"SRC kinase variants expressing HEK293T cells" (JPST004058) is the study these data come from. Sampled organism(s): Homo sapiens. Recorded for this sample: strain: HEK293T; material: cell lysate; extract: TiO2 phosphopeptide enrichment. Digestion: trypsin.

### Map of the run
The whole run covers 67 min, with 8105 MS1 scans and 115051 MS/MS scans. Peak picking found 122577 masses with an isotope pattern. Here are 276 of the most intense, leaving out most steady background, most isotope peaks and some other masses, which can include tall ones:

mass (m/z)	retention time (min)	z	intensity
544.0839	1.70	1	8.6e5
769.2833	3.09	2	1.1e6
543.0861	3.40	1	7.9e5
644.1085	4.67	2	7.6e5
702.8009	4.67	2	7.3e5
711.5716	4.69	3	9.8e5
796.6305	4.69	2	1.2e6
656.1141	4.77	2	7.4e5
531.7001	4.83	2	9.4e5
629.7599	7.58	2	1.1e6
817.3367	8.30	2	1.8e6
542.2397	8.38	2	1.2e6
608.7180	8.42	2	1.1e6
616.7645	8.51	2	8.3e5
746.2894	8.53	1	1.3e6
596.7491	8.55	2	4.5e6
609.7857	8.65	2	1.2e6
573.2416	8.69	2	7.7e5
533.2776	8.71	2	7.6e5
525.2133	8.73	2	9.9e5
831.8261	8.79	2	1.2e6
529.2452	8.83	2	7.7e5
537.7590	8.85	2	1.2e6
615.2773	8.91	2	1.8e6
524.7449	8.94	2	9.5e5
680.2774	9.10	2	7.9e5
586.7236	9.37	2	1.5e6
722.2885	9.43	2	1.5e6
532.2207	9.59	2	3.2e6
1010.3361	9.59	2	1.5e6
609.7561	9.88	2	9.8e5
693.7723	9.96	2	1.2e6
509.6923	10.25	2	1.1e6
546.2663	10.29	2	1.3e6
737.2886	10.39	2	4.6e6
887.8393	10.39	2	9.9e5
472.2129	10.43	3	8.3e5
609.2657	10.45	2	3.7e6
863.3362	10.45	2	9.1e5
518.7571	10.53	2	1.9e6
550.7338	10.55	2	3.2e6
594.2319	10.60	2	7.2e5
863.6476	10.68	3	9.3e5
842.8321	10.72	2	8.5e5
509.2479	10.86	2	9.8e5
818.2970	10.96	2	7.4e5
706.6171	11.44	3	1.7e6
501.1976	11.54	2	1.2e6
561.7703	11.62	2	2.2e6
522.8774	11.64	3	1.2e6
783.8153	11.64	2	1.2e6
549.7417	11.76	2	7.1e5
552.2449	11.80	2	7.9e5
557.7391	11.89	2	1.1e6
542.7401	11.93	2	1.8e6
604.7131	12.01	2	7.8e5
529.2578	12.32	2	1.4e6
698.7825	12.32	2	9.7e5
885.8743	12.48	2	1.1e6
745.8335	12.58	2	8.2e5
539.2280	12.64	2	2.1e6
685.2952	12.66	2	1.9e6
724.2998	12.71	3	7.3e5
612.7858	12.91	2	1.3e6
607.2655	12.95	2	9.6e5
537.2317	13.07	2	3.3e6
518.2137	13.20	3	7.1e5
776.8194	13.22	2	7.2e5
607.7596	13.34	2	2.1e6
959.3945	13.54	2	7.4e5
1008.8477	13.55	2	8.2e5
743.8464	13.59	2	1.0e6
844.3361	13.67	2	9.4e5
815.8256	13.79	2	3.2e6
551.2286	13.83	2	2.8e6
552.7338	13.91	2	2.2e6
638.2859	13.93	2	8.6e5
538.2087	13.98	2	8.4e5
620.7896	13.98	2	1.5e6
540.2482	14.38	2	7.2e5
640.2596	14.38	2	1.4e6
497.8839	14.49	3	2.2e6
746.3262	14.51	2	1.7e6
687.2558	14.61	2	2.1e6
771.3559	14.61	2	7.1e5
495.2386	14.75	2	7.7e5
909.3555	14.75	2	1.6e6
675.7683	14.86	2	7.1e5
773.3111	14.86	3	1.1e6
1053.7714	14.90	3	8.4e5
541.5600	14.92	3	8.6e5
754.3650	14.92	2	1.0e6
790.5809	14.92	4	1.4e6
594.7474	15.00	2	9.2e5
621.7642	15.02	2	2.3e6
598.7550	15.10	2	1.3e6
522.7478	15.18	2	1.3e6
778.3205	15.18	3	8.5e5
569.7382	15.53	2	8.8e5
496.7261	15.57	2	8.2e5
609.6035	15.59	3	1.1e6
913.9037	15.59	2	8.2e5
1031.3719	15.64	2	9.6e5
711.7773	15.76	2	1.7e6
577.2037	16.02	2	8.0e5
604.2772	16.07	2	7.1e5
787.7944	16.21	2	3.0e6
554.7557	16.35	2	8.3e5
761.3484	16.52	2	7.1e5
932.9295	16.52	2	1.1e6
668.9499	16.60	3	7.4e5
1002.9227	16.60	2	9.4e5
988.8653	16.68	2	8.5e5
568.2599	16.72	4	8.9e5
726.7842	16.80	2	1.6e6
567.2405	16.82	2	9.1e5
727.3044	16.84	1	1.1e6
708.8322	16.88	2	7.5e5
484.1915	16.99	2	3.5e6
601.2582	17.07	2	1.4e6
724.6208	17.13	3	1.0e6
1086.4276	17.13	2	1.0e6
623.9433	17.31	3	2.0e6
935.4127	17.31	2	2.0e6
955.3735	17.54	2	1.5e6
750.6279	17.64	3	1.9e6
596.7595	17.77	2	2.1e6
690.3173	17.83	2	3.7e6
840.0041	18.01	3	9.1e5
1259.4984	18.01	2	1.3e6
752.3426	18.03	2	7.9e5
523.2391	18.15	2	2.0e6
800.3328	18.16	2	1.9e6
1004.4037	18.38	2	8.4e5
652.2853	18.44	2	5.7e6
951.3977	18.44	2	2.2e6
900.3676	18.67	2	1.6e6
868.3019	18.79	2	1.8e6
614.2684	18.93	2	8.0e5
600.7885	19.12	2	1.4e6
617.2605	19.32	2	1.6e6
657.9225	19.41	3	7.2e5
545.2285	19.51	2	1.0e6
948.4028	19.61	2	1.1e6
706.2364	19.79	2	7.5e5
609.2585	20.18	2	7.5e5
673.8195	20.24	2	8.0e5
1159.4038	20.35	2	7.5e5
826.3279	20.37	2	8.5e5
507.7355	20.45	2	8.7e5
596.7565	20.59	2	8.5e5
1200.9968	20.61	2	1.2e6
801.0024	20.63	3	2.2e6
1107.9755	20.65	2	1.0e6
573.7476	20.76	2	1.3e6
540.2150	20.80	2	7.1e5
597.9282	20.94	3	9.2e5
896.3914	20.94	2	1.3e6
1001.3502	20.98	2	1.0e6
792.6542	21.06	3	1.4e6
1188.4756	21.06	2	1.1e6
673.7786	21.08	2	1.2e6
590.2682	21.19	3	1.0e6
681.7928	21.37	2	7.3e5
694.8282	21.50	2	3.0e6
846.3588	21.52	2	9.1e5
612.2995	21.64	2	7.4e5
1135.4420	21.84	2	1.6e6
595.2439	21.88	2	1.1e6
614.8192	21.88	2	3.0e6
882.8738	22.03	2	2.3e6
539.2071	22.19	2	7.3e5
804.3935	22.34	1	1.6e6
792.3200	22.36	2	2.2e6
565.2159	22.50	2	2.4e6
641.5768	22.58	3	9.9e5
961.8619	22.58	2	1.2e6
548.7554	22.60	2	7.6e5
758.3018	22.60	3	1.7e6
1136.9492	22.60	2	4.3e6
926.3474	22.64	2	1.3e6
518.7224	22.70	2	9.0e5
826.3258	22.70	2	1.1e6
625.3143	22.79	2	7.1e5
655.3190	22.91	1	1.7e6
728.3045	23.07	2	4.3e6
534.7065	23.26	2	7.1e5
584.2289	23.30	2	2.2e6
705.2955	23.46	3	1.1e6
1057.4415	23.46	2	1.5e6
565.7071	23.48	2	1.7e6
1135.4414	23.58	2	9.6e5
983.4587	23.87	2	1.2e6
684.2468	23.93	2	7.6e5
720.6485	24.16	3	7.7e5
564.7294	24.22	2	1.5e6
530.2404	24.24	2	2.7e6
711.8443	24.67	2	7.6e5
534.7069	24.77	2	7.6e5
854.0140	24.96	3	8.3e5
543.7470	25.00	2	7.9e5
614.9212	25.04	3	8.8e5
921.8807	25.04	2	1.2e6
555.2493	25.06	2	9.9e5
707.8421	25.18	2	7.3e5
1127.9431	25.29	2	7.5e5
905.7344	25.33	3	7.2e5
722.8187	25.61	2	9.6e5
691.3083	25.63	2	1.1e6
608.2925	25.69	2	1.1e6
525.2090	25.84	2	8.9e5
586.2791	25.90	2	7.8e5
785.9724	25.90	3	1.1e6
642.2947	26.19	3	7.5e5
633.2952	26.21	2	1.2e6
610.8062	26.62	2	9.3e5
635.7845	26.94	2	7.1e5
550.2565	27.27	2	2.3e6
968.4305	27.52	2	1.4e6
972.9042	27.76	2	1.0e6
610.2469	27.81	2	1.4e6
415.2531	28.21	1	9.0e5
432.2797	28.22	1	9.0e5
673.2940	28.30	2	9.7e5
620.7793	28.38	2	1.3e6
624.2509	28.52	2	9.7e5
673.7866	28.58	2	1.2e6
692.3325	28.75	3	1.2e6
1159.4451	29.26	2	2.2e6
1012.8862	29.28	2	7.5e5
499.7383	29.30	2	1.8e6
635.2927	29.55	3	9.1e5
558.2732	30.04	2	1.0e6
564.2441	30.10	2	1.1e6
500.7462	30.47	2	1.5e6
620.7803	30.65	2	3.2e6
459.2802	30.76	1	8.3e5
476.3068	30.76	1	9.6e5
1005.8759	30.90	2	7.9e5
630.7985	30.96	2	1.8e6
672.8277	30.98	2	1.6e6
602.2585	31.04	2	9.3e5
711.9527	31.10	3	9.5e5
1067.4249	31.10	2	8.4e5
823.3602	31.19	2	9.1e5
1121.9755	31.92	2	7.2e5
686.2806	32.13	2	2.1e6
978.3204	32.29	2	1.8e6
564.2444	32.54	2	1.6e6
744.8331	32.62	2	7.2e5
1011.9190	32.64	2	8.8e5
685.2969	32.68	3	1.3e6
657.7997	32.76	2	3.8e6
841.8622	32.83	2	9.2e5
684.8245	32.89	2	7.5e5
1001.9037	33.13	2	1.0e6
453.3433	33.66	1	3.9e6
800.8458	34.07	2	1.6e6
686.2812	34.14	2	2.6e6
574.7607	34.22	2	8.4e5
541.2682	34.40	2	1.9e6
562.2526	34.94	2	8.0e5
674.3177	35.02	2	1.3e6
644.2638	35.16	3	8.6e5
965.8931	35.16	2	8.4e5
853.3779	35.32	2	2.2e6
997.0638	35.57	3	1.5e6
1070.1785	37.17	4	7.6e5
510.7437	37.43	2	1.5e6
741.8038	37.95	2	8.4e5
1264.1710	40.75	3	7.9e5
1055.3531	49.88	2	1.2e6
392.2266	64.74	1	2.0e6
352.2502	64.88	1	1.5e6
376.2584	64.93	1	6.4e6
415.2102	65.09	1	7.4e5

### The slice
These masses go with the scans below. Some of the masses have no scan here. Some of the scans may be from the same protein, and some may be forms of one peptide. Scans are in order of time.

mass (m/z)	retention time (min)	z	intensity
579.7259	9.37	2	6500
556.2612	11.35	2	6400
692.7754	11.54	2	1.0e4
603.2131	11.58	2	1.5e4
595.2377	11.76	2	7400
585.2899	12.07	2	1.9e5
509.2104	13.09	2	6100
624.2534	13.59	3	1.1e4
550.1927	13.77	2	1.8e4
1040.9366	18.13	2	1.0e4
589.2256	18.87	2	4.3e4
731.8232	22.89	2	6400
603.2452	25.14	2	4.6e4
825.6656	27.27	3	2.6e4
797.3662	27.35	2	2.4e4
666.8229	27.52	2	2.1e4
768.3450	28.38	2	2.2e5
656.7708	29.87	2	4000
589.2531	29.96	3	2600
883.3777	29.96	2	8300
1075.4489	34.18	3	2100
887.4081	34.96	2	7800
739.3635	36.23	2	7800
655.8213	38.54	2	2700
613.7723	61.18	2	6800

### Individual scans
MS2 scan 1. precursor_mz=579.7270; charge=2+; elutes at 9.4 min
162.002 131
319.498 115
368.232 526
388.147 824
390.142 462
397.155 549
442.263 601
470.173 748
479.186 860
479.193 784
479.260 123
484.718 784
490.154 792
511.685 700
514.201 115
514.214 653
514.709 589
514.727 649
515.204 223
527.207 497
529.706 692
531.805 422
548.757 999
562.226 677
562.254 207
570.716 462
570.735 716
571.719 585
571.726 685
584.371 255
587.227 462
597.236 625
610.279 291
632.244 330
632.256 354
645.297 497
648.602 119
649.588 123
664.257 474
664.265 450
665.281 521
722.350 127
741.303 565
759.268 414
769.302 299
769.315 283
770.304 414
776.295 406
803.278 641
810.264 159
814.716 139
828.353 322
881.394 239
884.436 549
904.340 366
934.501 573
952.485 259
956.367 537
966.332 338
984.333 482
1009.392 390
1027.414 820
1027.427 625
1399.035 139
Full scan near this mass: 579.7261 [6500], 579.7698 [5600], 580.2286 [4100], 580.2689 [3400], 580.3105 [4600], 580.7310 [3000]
Hits:
1. MAYEHHY(ph)K, 0.99
Protein: ATP-dependent RNA helicase DDX3X (DDX3X, O00571) (or a close relative)
Fragment assignments:
388.147: y5-H2O^2+
390.142: y2
397.155: y5^2+
470.173: y6-NH3^2+
514.201: y7^2+
527.207: y3
570.716: parent-H2O^2+
632.244: b5
664.257: y4
769.315: b6
956.367: y6
1009.392: y7-H2O
1027.414: y7

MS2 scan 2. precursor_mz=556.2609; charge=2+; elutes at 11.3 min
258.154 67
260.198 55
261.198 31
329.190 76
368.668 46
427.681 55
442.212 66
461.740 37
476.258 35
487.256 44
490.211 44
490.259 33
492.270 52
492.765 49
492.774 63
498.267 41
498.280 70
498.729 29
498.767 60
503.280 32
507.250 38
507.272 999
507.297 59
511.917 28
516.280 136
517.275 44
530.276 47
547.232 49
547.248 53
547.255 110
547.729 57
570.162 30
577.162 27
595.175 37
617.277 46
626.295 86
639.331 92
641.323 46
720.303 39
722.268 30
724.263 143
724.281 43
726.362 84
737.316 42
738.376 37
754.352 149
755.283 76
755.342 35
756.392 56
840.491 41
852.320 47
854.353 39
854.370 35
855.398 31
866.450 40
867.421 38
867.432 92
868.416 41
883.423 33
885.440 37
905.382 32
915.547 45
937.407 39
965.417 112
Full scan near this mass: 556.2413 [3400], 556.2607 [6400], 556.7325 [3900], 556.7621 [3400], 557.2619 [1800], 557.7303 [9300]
Hits:
1. TRPS(ph)SDQLK, 0.60
2. TRPSS(ph)DQLK, 0.35
The fragments leave the site open.
Protein: Spartin (SPART, Q8N0X7)
Fragment assignments, assuming the first:
258.154: b2
260.198: y2
427.681: y7^2+
503.280: y4
507.272: parent-H3PO4^2+
547.255: parent-H2O^2+
595.175: int. PS(ph)SDQ
626.295: b6-H3PO4
724.263: b6
754.352: b7-H3PO4
756.392: y7-H3PO4
852.320: b7
854.370: y7
867.432: b8-H3PO4
937.407: a8
965.417: b8

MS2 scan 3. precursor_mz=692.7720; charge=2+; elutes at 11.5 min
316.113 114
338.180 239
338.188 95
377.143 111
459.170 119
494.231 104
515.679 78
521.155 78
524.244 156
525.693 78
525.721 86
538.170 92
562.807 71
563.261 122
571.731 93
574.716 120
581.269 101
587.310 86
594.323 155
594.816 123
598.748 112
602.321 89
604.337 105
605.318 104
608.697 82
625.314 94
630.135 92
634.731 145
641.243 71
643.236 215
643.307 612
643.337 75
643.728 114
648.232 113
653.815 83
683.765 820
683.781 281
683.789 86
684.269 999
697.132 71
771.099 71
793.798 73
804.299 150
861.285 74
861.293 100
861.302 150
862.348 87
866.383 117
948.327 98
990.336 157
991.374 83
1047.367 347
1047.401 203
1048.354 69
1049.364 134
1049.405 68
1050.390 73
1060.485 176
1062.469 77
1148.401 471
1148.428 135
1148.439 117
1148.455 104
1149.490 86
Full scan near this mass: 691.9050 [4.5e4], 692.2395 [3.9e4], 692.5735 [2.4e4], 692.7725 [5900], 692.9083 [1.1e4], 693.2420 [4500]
Hits:
1. VHTGERPY(ph)EC(cam)G, 0.99
Protein: Zinc finger protein 814 (ZNF814, B7Z6K7) (or a close relative)
Fragment assignments:
338.180: b3
524.244: b5
574.716: y9^2+
634.731: y10-NH3^2+
643.236: y10^2+
683.765: parent-H2O^2+
684.269: parent-H2O^2+ M+1
861.293: y6
990.336: y7
1047.367: y8
1148.401: y9

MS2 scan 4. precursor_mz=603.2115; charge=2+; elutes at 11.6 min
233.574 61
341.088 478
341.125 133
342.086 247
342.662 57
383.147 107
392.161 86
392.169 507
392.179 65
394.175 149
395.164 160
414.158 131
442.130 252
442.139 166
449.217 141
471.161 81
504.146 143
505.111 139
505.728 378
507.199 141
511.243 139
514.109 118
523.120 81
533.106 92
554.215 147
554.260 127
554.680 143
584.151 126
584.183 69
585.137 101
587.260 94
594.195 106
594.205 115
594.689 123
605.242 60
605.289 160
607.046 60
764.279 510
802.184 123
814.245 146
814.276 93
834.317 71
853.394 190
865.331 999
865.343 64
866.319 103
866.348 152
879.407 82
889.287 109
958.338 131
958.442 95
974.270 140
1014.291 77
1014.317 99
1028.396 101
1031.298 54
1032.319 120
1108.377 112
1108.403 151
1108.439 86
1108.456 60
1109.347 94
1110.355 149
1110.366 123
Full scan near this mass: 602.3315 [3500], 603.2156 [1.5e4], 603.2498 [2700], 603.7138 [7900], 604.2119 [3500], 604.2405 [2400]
Hits:
1. PY(ph)TC(cam)PDC(cam)GR, 0.99
Protein: Zinc finger protein 787 (ZNF787, Q6DD87)
Fragment assignments:
341.088: b2
392.169: y3
442.139: b3
505.111: int. Y(ph)TC(cam)
507.199: y4
554.215: parent-H3PO4^2+
554.680: y8^2+
584.151: b4-H2O
594.205: parent-H2O^2+
594.689: parent-NH3^2+
764.279: y6
814.245: b6
865.331: y7
974.270: b7
1031.298: b8
1108.377: y8

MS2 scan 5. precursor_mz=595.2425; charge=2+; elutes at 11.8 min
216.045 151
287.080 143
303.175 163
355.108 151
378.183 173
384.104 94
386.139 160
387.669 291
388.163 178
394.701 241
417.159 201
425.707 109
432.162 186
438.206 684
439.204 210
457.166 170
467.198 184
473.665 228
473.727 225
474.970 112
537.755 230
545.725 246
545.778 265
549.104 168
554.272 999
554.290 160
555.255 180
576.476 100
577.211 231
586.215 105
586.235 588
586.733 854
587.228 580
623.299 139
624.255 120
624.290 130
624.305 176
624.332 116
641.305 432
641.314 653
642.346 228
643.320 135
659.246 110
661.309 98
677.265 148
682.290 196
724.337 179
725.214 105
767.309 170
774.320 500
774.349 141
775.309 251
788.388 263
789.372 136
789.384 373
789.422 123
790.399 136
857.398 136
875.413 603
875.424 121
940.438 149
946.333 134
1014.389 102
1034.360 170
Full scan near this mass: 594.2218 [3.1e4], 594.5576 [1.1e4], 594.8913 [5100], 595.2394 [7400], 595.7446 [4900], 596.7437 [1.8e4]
Hits:
1. Y(ph)ASFSNHQR, 0.99
Protein: Zinc finger protein 814 (ZNF814, B7Z6K7)
Fragment assignments:
216.045: a1
287.080: a2
303.175: y2
394.701: y6^2+
438.206: y7^2+
467.198: int. SNHQ
473.727: y8^2+
554.272: y4
586.235: parent-H2O^2+
586.733: parent-NH3^2+
623.299: y5-H2O
624.290: y5-NH3
641.314: y5
788.388: y6
857.398: y7-H2O
875.413: y7

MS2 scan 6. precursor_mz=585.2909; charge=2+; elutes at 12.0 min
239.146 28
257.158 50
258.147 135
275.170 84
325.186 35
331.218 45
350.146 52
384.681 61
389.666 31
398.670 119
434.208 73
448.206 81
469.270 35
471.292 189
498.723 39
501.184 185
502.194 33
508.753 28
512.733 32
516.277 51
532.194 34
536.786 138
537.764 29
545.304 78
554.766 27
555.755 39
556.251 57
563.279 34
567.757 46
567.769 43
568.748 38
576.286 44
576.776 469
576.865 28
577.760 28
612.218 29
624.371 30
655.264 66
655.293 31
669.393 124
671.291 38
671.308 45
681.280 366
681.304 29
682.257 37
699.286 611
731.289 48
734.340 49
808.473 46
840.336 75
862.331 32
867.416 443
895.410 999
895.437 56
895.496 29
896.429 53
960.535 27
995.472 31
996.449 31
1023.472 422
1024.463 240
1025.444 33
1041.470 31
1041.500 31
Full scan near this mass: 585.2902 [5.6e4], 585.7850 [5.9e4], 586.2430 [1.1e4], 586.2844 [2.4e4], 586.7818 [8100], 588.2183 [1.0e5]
Hits:
1. Y(ph)TRPTPVQK, 0.99
Protein: ATP-dependent RNA helicase DDX3X (DDX3X, O00571) (or a close relative)
Fragment assignments:
257.158: y2-H2O
258.147: y2-NH3
275.170: y2
325.186: int. PVQ
350.146: b5^2+
389.666: b6-H2O^2+
398.670: b6^2+
448.206: b7^2+
471.292: y4
501.184: b3
576.286: parent-H2O^2+
576.776: parent-NH3^2+
669.393: y6
671.291: a5
681.280: b5-H2O
682.257: b5-NH3
699.286: b5
808.473: y7-NH3
867.416: a7
895.410: b7
995.472: a8
1023.472: b8

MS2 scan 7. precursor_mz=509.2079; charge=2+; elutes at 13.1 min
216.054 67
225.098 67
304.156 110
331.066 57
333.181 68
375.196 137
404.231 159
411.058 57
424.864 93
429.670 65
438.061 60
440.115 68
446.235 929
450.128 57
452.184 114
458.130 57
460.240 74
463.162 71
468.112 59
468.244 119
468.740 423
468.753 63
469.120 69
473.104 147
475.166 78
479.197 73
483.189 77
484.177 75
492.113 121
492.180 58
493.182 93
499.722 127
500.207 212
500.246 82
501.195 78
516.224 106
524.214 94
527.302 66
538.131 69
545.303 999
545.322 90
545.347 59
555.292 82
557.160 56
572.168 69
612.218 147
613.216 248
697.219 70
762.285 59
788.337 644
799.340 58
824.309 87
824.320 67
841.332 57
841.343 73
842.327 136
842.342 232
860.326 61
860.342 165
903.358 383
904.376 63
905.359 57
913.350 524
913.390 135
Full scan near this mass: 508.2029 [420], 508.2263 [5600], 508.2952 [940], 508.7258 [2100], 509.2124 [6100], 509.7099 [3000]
Hits:
1. NDY(ph)VAAER, 0.99
Protein: Gamma-soluble NSF attachment protein (NAPG, Q99747)
Fragment assignments:
304.156: y2
375.196: y3
446.235: y4
452.184: y7^2+
458.130: int. DY(ph)V
473.104: b3
500.207: parent-H2O^2+
527.302: y5-H2O
545.303: y5
572.168: b4
697.219: b6-NH3
788.337: y6
903.358: y7

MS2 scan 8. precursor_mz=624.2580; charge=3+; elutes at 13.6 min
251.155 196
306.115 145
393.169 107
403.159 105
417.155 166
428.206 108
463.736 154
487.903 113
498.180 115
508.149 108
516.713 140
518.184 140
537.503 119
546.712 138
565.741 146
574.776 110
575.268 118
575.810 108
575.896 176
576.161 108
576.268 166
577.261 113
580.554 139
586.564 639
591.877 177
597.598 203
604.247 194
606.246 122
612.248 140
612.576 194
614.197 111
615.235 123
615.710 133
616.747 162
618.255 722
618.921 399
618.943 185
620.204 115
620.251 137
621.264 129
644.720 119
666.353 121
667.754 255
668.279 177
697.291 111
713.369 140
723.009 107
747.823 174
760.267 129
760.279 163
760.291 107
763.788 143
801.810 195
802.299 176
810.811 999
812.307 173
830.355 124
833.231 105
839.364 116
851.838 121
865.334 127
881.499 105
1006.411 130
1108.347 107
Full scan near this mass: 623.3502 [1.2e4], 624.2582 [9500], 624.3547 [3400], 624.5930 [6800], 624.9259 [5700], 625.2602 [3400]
Hits:
1. IHTGEKPY(ph)TC(cam)PDC(cam)GR, 0.85
Protein: Zinc finger protein 787 (ZNF787, Q6DD87)
Fragment assignments:
251.155: b2
586.564: y14^3+
604.247: y5
618.255: parent-H2O^3+
666.353: b6
760.291: y12^2+
801.810: y13-H2O^2+
802.299: y13-NH3^2+
810.811: y13^2+
865.334: y7
1108.347: y8

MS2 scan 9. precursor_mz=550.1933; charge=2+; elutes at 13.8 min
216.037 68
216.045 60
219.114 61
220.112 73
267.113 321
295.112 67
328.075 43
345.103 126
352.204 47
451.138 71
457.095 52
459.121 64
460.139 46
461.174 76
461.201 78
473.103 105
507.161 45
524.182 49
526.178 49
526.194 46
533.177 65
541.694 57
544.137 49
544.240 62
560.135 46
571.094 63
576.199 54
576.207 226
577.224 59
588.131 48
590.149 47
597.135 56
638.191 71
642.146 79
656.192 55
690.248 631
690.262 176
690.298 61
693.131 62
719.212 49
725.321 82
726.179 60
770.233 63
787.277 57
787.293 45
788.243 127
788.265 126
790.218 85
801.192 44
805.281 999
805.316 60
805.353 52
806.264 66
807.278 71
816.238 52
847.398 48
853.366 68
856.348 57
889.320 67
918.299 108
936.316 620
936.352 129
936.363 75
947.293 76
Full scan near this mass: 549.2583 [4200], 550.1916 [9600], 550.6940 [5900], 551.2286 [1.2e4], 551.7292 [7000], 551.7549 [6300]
Hits:
1. YMDNDY(ph)AK, 0.99
Protein: Gamma-soluble NSF attachment protein (NAPG, Q99747)
Fragment assignments:
267.113: a2
295.112: b2
345.103: int. DND
461.174: y3
473.103: int. NDY(ph)
507.161: b4-NH3
524.182: b4
576.207: y4
588.131: int. DNDY(ph)
690.248: y5
787.277: y6-H2O
788.243: y6-NH3
805.281: y6
918.299: y7-H2O
936.316: y7

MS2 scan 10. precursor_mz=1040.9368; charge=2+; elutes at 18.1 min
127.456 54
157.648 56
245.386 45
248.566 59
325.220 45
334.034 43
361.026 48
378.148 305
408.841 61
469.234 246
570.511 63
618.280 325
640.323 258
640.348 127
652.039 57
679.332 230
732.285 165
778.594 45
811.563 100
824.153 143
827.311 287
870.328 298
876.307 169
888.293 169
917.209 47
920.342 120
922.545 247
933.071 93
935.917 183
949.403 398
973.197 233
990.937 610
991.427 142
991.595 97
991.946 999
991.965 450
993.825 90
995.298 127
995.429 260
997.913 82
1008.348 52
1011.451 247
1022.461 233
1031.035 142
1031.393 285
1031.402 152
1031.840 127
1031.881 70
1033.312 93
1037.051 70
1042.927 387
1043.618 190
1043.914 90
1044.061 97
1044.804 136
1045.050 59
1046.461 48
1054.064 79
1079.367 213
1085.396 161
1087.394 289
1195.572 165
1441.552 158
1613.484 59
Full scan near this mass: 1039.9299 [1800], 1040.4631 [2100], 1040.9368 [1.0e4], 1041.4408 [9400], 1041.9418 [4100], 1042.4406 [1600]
Hits:
1. IKADPDGPEAQAEAC(cam)S(ph)GER, 0.90
Protein: H/ACA ribonucleoprotein complex subunit 2 (NHP2, Q9NX24)
Fragment assignments:
640.323: b6
679.332: b7-H2O
827.311: y15^2+
876.307: y16-NH3^2+
888.293: y7
920.342: y17^2+
991.946: parent-H3PO4^2+
1087.394: y9
1441.552: y13

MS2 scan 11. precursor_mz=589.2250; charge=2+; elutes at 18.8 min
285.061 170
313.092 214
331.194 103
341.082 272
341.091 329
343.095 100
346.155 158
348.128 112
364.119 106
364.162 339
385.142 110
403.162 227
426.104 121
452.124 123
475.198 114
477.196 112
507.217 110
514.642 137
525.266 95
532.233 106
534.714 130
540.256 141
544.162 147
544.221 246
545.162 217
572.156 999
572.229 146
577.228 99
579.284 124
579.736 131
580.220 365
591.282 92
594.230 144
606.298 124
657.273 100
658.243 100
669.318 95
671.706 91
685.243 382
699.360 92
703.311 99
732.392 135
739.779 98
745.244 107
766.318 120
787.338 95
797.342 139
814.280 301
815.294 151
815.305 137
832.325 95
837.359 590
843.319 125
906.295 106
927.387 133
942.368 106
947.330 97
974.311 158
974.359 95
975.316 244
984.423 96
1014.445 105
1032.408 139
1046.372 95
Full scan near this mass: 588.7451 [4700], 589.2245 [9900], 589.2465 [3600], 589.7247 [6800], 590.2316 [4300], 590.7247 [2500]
Hits:
1. PY(ph)AC(cam)LEC(cam)GK, 0.99
Protein: Zinc finger protein 787 (ZNF787, Q6DD87)
Fragment assignments:
313.092: a2
341.091: b2
346.155: y3-H2O
364.162: y3
403.162: int. C(cam)LE
475.198: y4-H2O
544.162: a4
572.156: b4
580.220: parent-H2O^2+
606.298: y5
685.243: b5
766.318: y6
814.280: b6
837.359: y7
974.311: b7

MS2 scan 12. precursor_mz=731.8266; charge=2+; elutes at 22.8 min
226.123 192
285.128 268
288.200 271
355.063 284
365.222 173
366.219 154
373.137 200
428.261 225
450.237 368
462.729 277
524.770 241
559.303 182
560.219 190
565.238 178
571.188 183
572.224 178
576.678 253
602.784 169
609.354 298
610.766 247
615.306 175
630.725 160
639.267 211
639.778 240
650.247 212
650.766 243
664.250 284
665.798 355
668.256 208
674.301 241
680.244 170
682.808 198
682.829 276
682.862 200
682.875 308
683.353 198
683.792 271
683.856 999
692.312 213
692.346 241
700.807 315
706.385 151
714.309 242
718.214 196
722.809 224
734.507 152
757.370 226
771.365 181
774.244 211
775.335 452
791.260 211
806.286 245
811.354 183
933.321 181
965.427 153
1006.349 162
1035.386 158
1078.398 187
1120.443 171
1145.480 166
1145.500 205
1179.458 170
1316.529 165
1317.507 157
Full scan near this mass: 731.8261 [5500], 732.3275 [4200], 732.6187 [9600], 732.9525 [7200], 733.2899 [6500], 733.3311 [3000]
Hits:
1. RATVMLY(ph)DDGNK, 0.60
Protein: Vasodilator-stimulated phosphoprotein (VASP, P50552), if the peptide is right
Fragment assignments:
428.261: b4
559.303: b5
682.829: parent-H3PO4^2+
722.809: parent-H2O^2+
791.260: y6
1035.386: y8
1145.480: b9
1316.529: b11

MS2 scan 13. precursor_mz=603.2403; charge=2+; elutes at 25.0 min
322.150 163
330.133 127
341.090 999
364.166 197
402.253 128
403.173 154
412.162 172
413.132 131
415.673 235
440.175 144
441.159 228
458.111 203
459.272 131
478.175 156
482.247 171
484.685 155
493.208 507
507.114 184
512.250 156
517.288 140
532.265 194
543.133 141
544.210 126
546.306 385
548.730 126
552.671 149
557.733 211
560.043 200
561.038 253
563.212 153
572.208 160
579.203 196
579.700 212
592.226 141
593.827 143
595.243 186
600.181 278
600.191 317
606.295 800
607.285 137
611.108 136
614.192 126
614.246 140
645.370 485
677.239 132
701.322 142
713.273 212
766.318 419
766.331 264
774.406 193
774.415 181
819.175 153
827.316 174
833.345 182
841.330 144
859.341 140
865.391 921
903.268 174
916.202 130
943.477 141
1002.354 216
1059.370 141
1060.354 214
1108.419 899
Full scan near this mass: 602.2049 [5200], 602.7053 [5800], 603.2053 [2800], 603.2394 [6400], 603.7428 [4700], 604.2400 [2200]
Hits:
1. PY(ph)VC(cam)LEC(cam)GK, 0.99
Protein: Zinc finger protein 787 (ZNF787, Q6DD87)
Fragment assignments:
341.090: b2
364.166: y3
412.162: a3
493.208: y4
600.191: b4
606.295: y5
713.273: b5
766.318: y6
865.391: y7
1002.354: b7
1059.370: b8
1108.419: y8

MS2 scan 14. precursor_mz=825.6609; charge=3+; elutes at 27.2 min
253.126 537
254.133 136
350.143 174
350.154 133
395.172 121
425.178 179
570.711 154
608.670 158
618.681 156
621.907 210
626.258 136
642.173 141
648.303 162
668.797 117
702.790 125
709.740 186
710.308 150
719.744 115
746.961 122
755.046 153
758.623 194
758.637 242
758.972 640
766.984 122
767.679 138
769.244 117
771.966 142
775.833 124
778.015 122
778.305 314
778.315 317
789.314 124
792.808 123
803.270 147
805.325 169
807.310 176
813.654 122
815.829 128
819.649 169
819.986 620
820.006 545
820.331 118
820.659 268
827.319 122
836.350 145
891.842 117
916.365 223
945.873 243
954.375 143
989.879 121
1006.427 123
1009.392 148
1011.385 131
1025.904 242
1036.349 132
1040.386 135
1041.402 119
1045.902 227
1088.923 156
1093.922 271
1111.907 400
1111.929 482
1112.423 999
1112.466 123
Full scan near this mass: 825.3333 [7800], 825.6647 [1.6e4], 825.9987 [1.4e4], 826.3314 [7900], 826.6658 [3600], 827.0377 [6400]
Hits: no peptide assigned

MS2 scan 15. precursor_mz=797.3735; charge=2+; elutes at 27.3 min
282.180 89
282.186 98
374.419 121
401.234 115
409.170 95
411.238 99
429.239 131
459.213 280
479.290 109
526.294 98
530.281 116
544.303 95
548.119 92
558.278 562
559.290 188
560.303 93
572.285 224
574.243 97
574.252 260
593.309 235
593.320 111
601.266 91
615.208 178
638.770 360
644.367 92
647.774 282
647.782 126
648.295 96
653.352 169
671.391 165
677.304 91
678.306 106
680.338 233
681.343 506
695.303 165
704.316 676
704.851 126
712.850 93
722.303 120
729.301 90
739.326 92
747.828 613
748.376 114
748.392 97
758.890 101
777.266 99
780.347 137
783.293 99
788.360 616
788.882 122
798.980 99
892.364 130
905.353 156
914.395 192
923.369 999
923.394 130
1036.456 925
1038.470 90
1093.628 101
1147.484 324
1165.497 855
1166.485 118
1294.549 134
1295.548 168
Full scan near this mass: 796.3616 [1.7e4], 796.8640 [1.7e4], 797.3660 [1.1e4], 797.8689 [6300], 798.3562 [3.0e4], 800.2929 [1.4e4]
Hits:
1. VSLEEIY(ph)SGC(cam)TKK, 0.90
Protein: DnaJ homolog subfamily B member 1 (DNAJB1, P25685)
Fragment assignments:
282.180: b3-H2O
429.239: b4
459.213: int. SLEE
530.281: a5
548.119: int. Y(ph)SGC(cam)
558.278: b5
574.243: y9-H2O^2+
593.309: y5
615.208: int. EEIY(ph)
638.770: y10-H2O^2+
647.774: y10^2+
653.352: b6-H2O
680.338: y6
704.316: y11^2+
739.326: y12-NH3^2+
747.828: y12^2+
748.376: parent-H3PO4^2+
788.360: parent-H2O^2+
905.353: y7-H2O
914.395: b7
923.369: y7
1036.456: y8
1147.484: y9-H2O
1165.497: y9
1294.549: y10
1295.548: y10 M+1

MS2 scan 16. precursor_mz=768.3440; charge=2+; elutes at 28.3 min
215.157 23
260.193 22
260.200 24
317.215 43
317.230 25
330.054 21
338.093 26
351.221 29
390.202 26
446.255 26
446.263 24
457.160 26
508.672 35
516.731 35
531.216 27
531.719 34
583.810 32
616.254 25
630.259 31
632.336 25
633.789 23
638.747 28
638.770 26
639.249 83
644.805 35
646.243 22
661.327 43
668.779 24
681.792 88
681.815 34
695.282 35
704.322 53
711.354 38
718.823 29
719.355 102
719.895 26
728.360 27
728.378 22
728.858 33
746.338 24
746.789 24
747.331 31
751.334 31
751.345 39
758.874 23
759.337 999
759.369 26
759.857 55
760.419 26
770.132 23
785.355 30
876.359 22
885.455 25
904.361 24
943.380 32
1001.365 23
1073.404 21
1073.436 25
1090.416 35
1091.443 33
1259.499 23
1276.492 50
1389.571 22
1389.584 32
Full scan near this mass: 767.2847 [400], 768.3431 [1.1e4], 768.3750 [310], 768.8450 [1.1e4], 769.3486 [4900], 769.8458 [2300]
Hits:
1. EIFDRY(ph)GEEGLK, 0.99
Protein: DnaJ homolog subfamily B member 1 (DNAJB1, P25685)
Fragment assignments:
260.200: y2
317.215: y3
390.202: b3
446.263: y4
457.160: int. RY(ph)G
632.336: y6
638.747: b10^2+
638.770: y10-NH3^2+
661.327: b5
695.282: b11^2+
719.355: parent-H3PO4^2+
759.337: parent-H2O^2+
876.359: a6
904.361: b6
943.380: b7-H2O
1073.404: b8-NH3
1090.416: b8
1276.492: b10
1389.571: b11
1389.584: y11-NH3

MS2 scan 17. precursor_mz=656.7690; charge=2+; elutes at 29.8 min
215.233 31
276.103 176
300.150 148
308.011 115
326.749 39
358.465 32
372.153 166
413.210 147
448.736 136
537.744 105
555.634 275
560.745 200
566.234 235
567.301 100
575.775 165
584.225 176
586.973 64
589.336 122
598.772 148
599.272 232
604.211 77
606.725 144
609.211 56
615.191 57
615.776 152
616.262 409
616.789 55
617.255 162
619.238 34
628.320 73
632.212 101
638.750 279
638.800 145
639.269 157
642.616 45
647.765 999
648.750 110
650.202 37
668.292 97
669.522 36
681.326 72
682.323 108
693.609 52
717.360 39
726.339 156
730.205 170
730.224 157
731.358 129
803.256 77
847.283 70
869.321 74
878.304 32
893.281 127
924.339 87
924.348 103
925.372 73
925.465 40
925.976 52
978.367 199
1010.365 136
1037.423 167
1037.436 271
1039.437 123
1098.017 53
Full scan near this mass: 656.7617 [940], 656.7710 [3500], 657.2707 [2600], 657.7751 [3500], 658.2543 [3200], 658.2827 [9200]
Hits:
1. QM(ox)LY(ph)DYVER, 0.90
Protein: DNA polymerase delta subunit 3 (POLD3, Q15054)
Fragment assignments:
276.103: b2
372.153: b3-NH3
584.225: y8-NH3^2+
615.191: b4-NH3
632.212: b4
647.765: parent-H2O^2+
681.326: y5
730.224: b5-NH3
893.281: b6-NH3
924.348: y6
1037.436: y7

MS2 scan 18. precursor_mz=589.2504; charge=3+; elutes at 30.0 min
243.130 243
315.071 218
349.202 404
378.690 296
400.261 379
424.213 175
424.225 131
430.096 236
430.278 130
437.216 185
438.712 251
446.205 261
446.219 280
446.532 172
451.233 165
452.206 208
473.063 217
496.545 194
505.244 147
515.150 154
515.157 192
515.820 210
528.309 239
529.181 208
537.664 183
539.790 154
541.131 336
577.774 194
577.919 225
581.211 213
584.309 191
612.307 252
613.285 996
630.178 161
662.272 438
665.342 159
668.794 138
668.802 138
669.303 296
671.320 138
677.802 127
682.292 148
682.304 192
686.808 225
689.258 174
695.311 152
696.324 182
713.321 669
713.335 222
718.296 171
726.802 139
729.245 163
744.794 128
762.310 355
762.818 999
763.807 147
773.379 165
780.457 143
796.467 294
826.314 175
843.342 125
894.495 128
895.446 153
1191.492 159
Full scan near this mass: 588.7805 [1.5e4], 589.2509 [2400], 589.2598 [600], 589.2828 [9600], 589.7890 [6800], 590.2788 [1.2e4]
Hits:
1. EIAEAY(ph)DVLS(ph)DPRK, 0.90
Protein: DnaJ homolog subfamily B member 1 (DNAJB1, P25685)
Fragment assignments:
243.130: b2
349.202: y6-H3PO4^2+
400.261: y3
505.244: y8^2+
515.150: int. AEAY(ph)
577.774: y9-H3PO4^2+
584.309: y5-H3PO4
613.285: y10-H3PO4^2+
662.272: y10^2+
677.802: y11-H3PO4^2+
682.292: y5
713.321: y12-H3PO4^2+
726.802: y11^2+
762.310: y12^2+
796.467: y7-H3PO4

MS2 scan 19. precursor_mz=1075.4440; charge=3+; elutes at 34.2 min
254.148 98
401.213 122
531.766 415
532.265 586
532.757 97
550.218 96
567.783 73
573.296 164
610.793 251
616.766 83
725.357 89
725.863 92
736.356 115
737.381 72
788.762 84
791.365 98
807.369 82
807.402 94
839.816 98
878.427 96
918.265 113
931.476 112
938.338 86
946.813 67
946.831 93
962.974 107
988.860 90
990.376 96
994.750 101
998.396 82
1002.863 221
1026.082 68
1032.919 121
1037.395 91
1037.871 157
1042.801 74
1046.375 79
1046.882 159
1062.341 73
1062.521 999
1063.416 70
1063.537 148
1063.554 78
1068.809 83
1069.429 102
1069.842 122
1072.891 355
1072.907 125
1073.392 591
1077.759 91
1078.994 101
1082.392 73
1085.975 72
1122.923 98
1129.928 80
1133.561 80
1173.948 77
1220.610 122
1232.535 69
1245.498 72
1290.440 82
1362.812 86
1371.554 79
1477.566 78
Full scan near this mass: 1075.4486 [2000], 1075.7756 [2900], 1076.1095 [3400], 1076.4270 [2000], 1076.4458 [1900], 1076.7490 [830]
Hits:
1. EEGAY(ph)ETGSGGAEEEAEDLSAPSAAYTAEPR, 0.50
2. EEGAYETGS(ph)GGAEEEAEDLSAPSAAYTAEPR, 0.20
3. EEGAYET(ph)GSGGAEEEAEDLSAPSAAYTAEPR, 0.20
The fragments leave the site open.
Protein: Hypermethylated in cancer 2 protein (HIC2, Q96JB3)
Fragment assignments, assuming the first:
401.213: y3
531.766: y10^2+
573.296: y5
610.793: y12^2+
736.356: y6
807.402: y7
878.427: y8
1042.801: parent-H3PO4^3+
1062.521: y10
1069.429: parent-H2O^3+
1133.561: y11
1220.610: y12

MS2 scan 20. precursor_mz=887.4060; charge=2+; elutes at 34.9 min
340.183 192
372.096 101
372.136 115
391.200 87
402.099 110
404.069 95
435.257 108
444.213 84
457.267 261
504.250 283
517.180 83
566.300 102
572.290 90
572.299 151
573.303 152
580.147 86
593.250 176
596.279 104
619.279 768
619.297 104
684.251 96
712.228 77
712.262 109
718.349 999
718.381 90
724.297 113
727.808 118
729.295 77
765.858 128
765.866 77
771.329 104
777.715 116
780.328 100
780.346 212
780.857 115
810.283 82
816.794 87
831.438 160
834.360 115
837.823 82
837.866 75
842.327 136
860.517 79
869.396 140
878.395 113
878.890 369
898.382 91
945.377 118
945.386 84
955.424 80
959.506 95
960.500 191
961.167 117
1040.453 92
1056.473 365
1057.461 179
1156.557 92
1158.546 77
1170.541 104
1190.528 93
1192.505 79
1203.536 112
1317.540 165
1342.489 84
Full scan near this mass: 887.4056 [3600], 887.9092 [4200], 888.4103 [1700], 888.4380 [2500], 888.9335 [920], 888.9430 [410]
Hits:
1. TLLEDY(ph)QIVDNSQR, 0.99
Protein: Spartin (SPART, Q8N0X7)
Fragment assignments:
372.096: int. Y(ph)Q
457.267: b4
504.250: y4
572.290: b5
593.250: y9-NH3^2+
619.279: y5
718.349: y6
771.329: y12-H2O^2+
780.346: y12^2+
831.438: y7
878.395: parent-H2O^2+
878.890: parent-NH3^2+
959.506: y8
1056.473: b8
1317.540: y10

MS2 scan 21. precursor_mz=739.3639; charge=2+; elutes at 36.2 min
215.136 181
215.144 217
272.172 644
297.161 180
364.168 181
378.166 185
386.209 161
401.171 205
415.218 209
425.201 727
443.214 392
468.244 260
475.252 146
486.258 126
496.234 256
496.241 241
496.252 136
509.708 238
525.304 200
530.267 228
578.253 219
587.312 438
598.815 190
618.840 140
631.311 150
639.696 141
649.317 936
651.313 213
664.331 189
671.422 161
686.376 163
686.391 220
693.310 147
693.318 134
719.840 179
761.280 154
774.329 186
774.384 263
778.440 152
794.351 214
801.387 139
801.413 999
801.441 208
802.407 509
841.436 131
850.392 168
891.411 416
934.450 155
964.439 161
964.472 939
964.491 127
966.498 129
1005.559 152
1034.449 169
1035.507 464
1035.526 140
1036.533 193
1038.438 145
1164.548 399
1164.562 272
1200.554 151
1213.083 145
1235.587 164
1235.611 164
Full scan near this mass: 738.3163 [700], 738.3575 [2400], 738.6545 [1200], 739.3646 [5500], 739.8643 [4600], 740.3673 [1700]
Hits:
1. EIAEAYDVLSDPR, 0.99
Protein: DnaJ homolog subfamily B member 1 (DNAJB1, P25685)
Fragment assignments:
215.136: a2
272.172: y2
378.166: int. YDV
415.218: a4
425.201: b4-H2O
443.214: b4
496.241: b5-H2O
587.312: y5
686.376: y6
774.329: b7-H2O
801.413: y7
891.411: b8
964.472: y8
1035.507: y9
1164.548: y10
1235.587: y11

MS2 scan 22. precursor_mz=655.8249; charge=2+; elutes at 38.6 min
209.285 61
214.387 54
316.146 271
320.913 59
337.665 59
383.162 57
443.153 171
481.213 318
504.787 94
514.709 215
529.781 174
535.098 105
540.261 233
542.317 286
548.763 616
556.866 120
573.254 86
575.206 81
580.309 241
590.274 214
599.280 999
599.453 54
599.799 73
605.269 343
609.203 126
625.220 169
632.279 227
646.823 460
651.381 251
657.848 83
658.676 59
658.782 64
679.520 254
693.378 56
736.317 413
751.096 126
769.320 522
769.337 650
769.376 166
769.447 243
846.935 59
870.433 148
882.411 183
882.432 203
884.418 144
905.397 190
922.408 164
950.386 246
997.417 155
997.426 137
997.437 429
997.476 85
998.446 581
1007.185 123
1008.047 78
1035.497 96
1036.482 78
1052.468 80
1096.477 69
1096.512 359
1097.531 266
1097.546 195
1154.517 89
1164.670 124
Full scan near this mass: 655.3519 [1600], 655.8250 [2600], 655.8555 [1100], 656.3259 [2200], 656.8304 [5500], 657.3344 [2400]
Hits:
1. LTVDLHY(ph)LEK, 0.99
Protein: HAUS augmin-like complex subunit 6 (HAUS6, Q7Z4H7)
Fragment assignments:
542.317: b5
548.763: y8^2+
590.274: y9-H2O^2+
599.280: y9^2+
609.203: int. DLHY(ph)
632.279: y4
646.823: parent-H2O^2+
769.320: y5
882.411: y6
922.408: b7
997.437: y7
1035.497: b8
1096.512: y8

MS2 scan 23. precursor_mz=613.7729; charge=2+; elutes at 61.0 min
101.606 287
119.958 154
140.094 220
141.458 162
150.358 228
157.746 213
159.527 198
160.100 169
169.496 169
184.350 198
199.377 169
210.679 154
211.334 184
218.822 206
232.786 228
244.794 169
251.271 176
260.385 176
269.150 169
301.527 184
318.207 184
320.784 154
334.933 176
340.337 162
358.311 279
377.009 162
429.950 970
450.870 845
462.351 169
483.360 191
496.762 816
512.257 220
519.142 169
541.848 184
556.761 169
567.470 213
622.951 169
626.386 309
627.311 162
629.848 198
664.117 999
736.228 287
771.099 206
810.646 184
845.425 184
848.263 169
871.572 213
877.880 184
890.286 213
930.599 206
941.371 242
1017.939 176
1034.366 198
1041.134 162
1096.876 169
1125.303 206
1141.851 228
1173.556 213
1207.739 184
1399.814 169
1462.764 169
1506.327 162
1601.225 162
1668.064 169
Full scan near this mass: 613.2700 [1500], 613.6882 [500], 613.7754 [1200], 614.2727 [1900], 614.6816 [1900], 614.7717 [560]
Hits:
1. ITAWY(ph)AEHR, 0.25
Protein: Merlin (NF2, P35240), if the peptide is right
Fragment assignments:
512.257: y4
941.371: y6

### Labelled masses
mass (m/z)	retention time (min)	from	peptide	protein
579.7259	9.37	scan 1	MAYEHHY(ph)K	DDX3X (or a close relative)
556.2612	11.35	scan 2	TRPS(ph)SDQLK (site uncertain)	SPART
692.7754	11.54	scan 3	VHTGERPY(ph)EC(cam)G	ZNF814 (or a close relative)
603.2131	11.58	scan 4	PY(ph)TC(cam)PDC(cam)GR	ZNF787
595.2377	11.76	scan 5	Y(ph)ASFSNHQR	ZNF814
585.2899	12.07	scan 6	Y(ph)TRPTPVQK	DDX3X (or a close relative)
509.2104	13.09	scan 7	NDY(ph)VAAER	NAPG
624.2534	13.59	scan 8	IHTGEKPY(ph)TC(cam)PDC(cam)GR	ZNF787
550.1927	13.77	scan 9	YMDNDY(ph)AK	NAPG
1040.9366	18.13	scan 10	IKADPDGPEAQAEAC(cam)S(ph)GER	NHP2
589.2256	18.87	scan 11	PY(ph)AC(cam)LEC(cam)GK	ZNF787
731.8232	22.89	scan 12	RATVMLY(ph)DDGNK (uncertain)	VASP, if the peptide is right
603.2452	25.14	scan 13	PY(ph)VC(cam)LEC(cam)GK	ZNF787
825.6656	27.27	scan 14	unlabelled	-
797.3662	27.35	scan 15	VSLEEIY(ph)SGC(cam)TKK	DNAJB1
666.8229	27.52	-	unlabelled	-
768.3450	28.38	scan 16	EIFDRY(ph)GEEGLK	DNAJB1
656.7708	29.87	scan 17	QM(ox)LY(ph)DYVER	POLD3
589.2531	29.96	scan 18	EIAEAY(ph)DVLS(ph)DPRK	DNAJB1
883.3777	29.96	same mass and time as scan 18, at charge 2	EIAEAY(ph)DVLS(ph)DPRK	DNAJB1
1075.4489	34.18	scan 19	EEGAY(ph)ETGSGGAEEEAEDLSAPSAAYTAEPR (site uncertain)	HIC2
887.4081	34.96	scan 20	TLLEDY(ph)QIVDNSQR	SPART
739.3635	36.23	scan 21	EIAEAYDVLSDPR	DNAJB1
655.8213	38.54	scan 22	LTVDLHY(ph)LEK	HAUS6
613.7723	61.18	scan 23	ITAWY(ph)AEHR (only a guess)	NF2, if the peptide is right

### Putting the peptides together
- Scans 1 and 6: 2 peptides of ATP-dependent RNA helicase DDX3X (DDX3X, O00571). These scans cover residues 200-208 and 574-581 of its 662 residues. Each could also come from a close relative.
- Scans 2 and 20: 2 peptides of Spartin (SPART, Q8N0X7). These scans cover residues 354-362 and 623-636 of its 666 residues.
- Scans 3 and 5: 2 peptides of Zinc finger protein 814 (ZNF814, B7Z6K7). These scans cover residues 336-344 and 597-607 of its 855 residues. 1 of the peptides could also come from a close relative.
- Scans 4, 8, 11 and 13: 4 peptides of Zinc finger protein 787 (ZNF787, Q6DD87). These scans cover residues 121-129, 143-157 and 279-287 of its 382 residues.
- Scans 7 and 9: 2 peptides of Gamma-soluble NSF attachment protein (NAPG, Q99747). These scans cover residues 208-215 and 261-268 of its 312 residues.
- Scans 15, 16, 18 and 21: 4 peptides of DnaJ homolog subfamily B member 1 (DNAJB1, P25685). These scans cover residues 47-60, 62-73 and 170-182 of its 340 residues.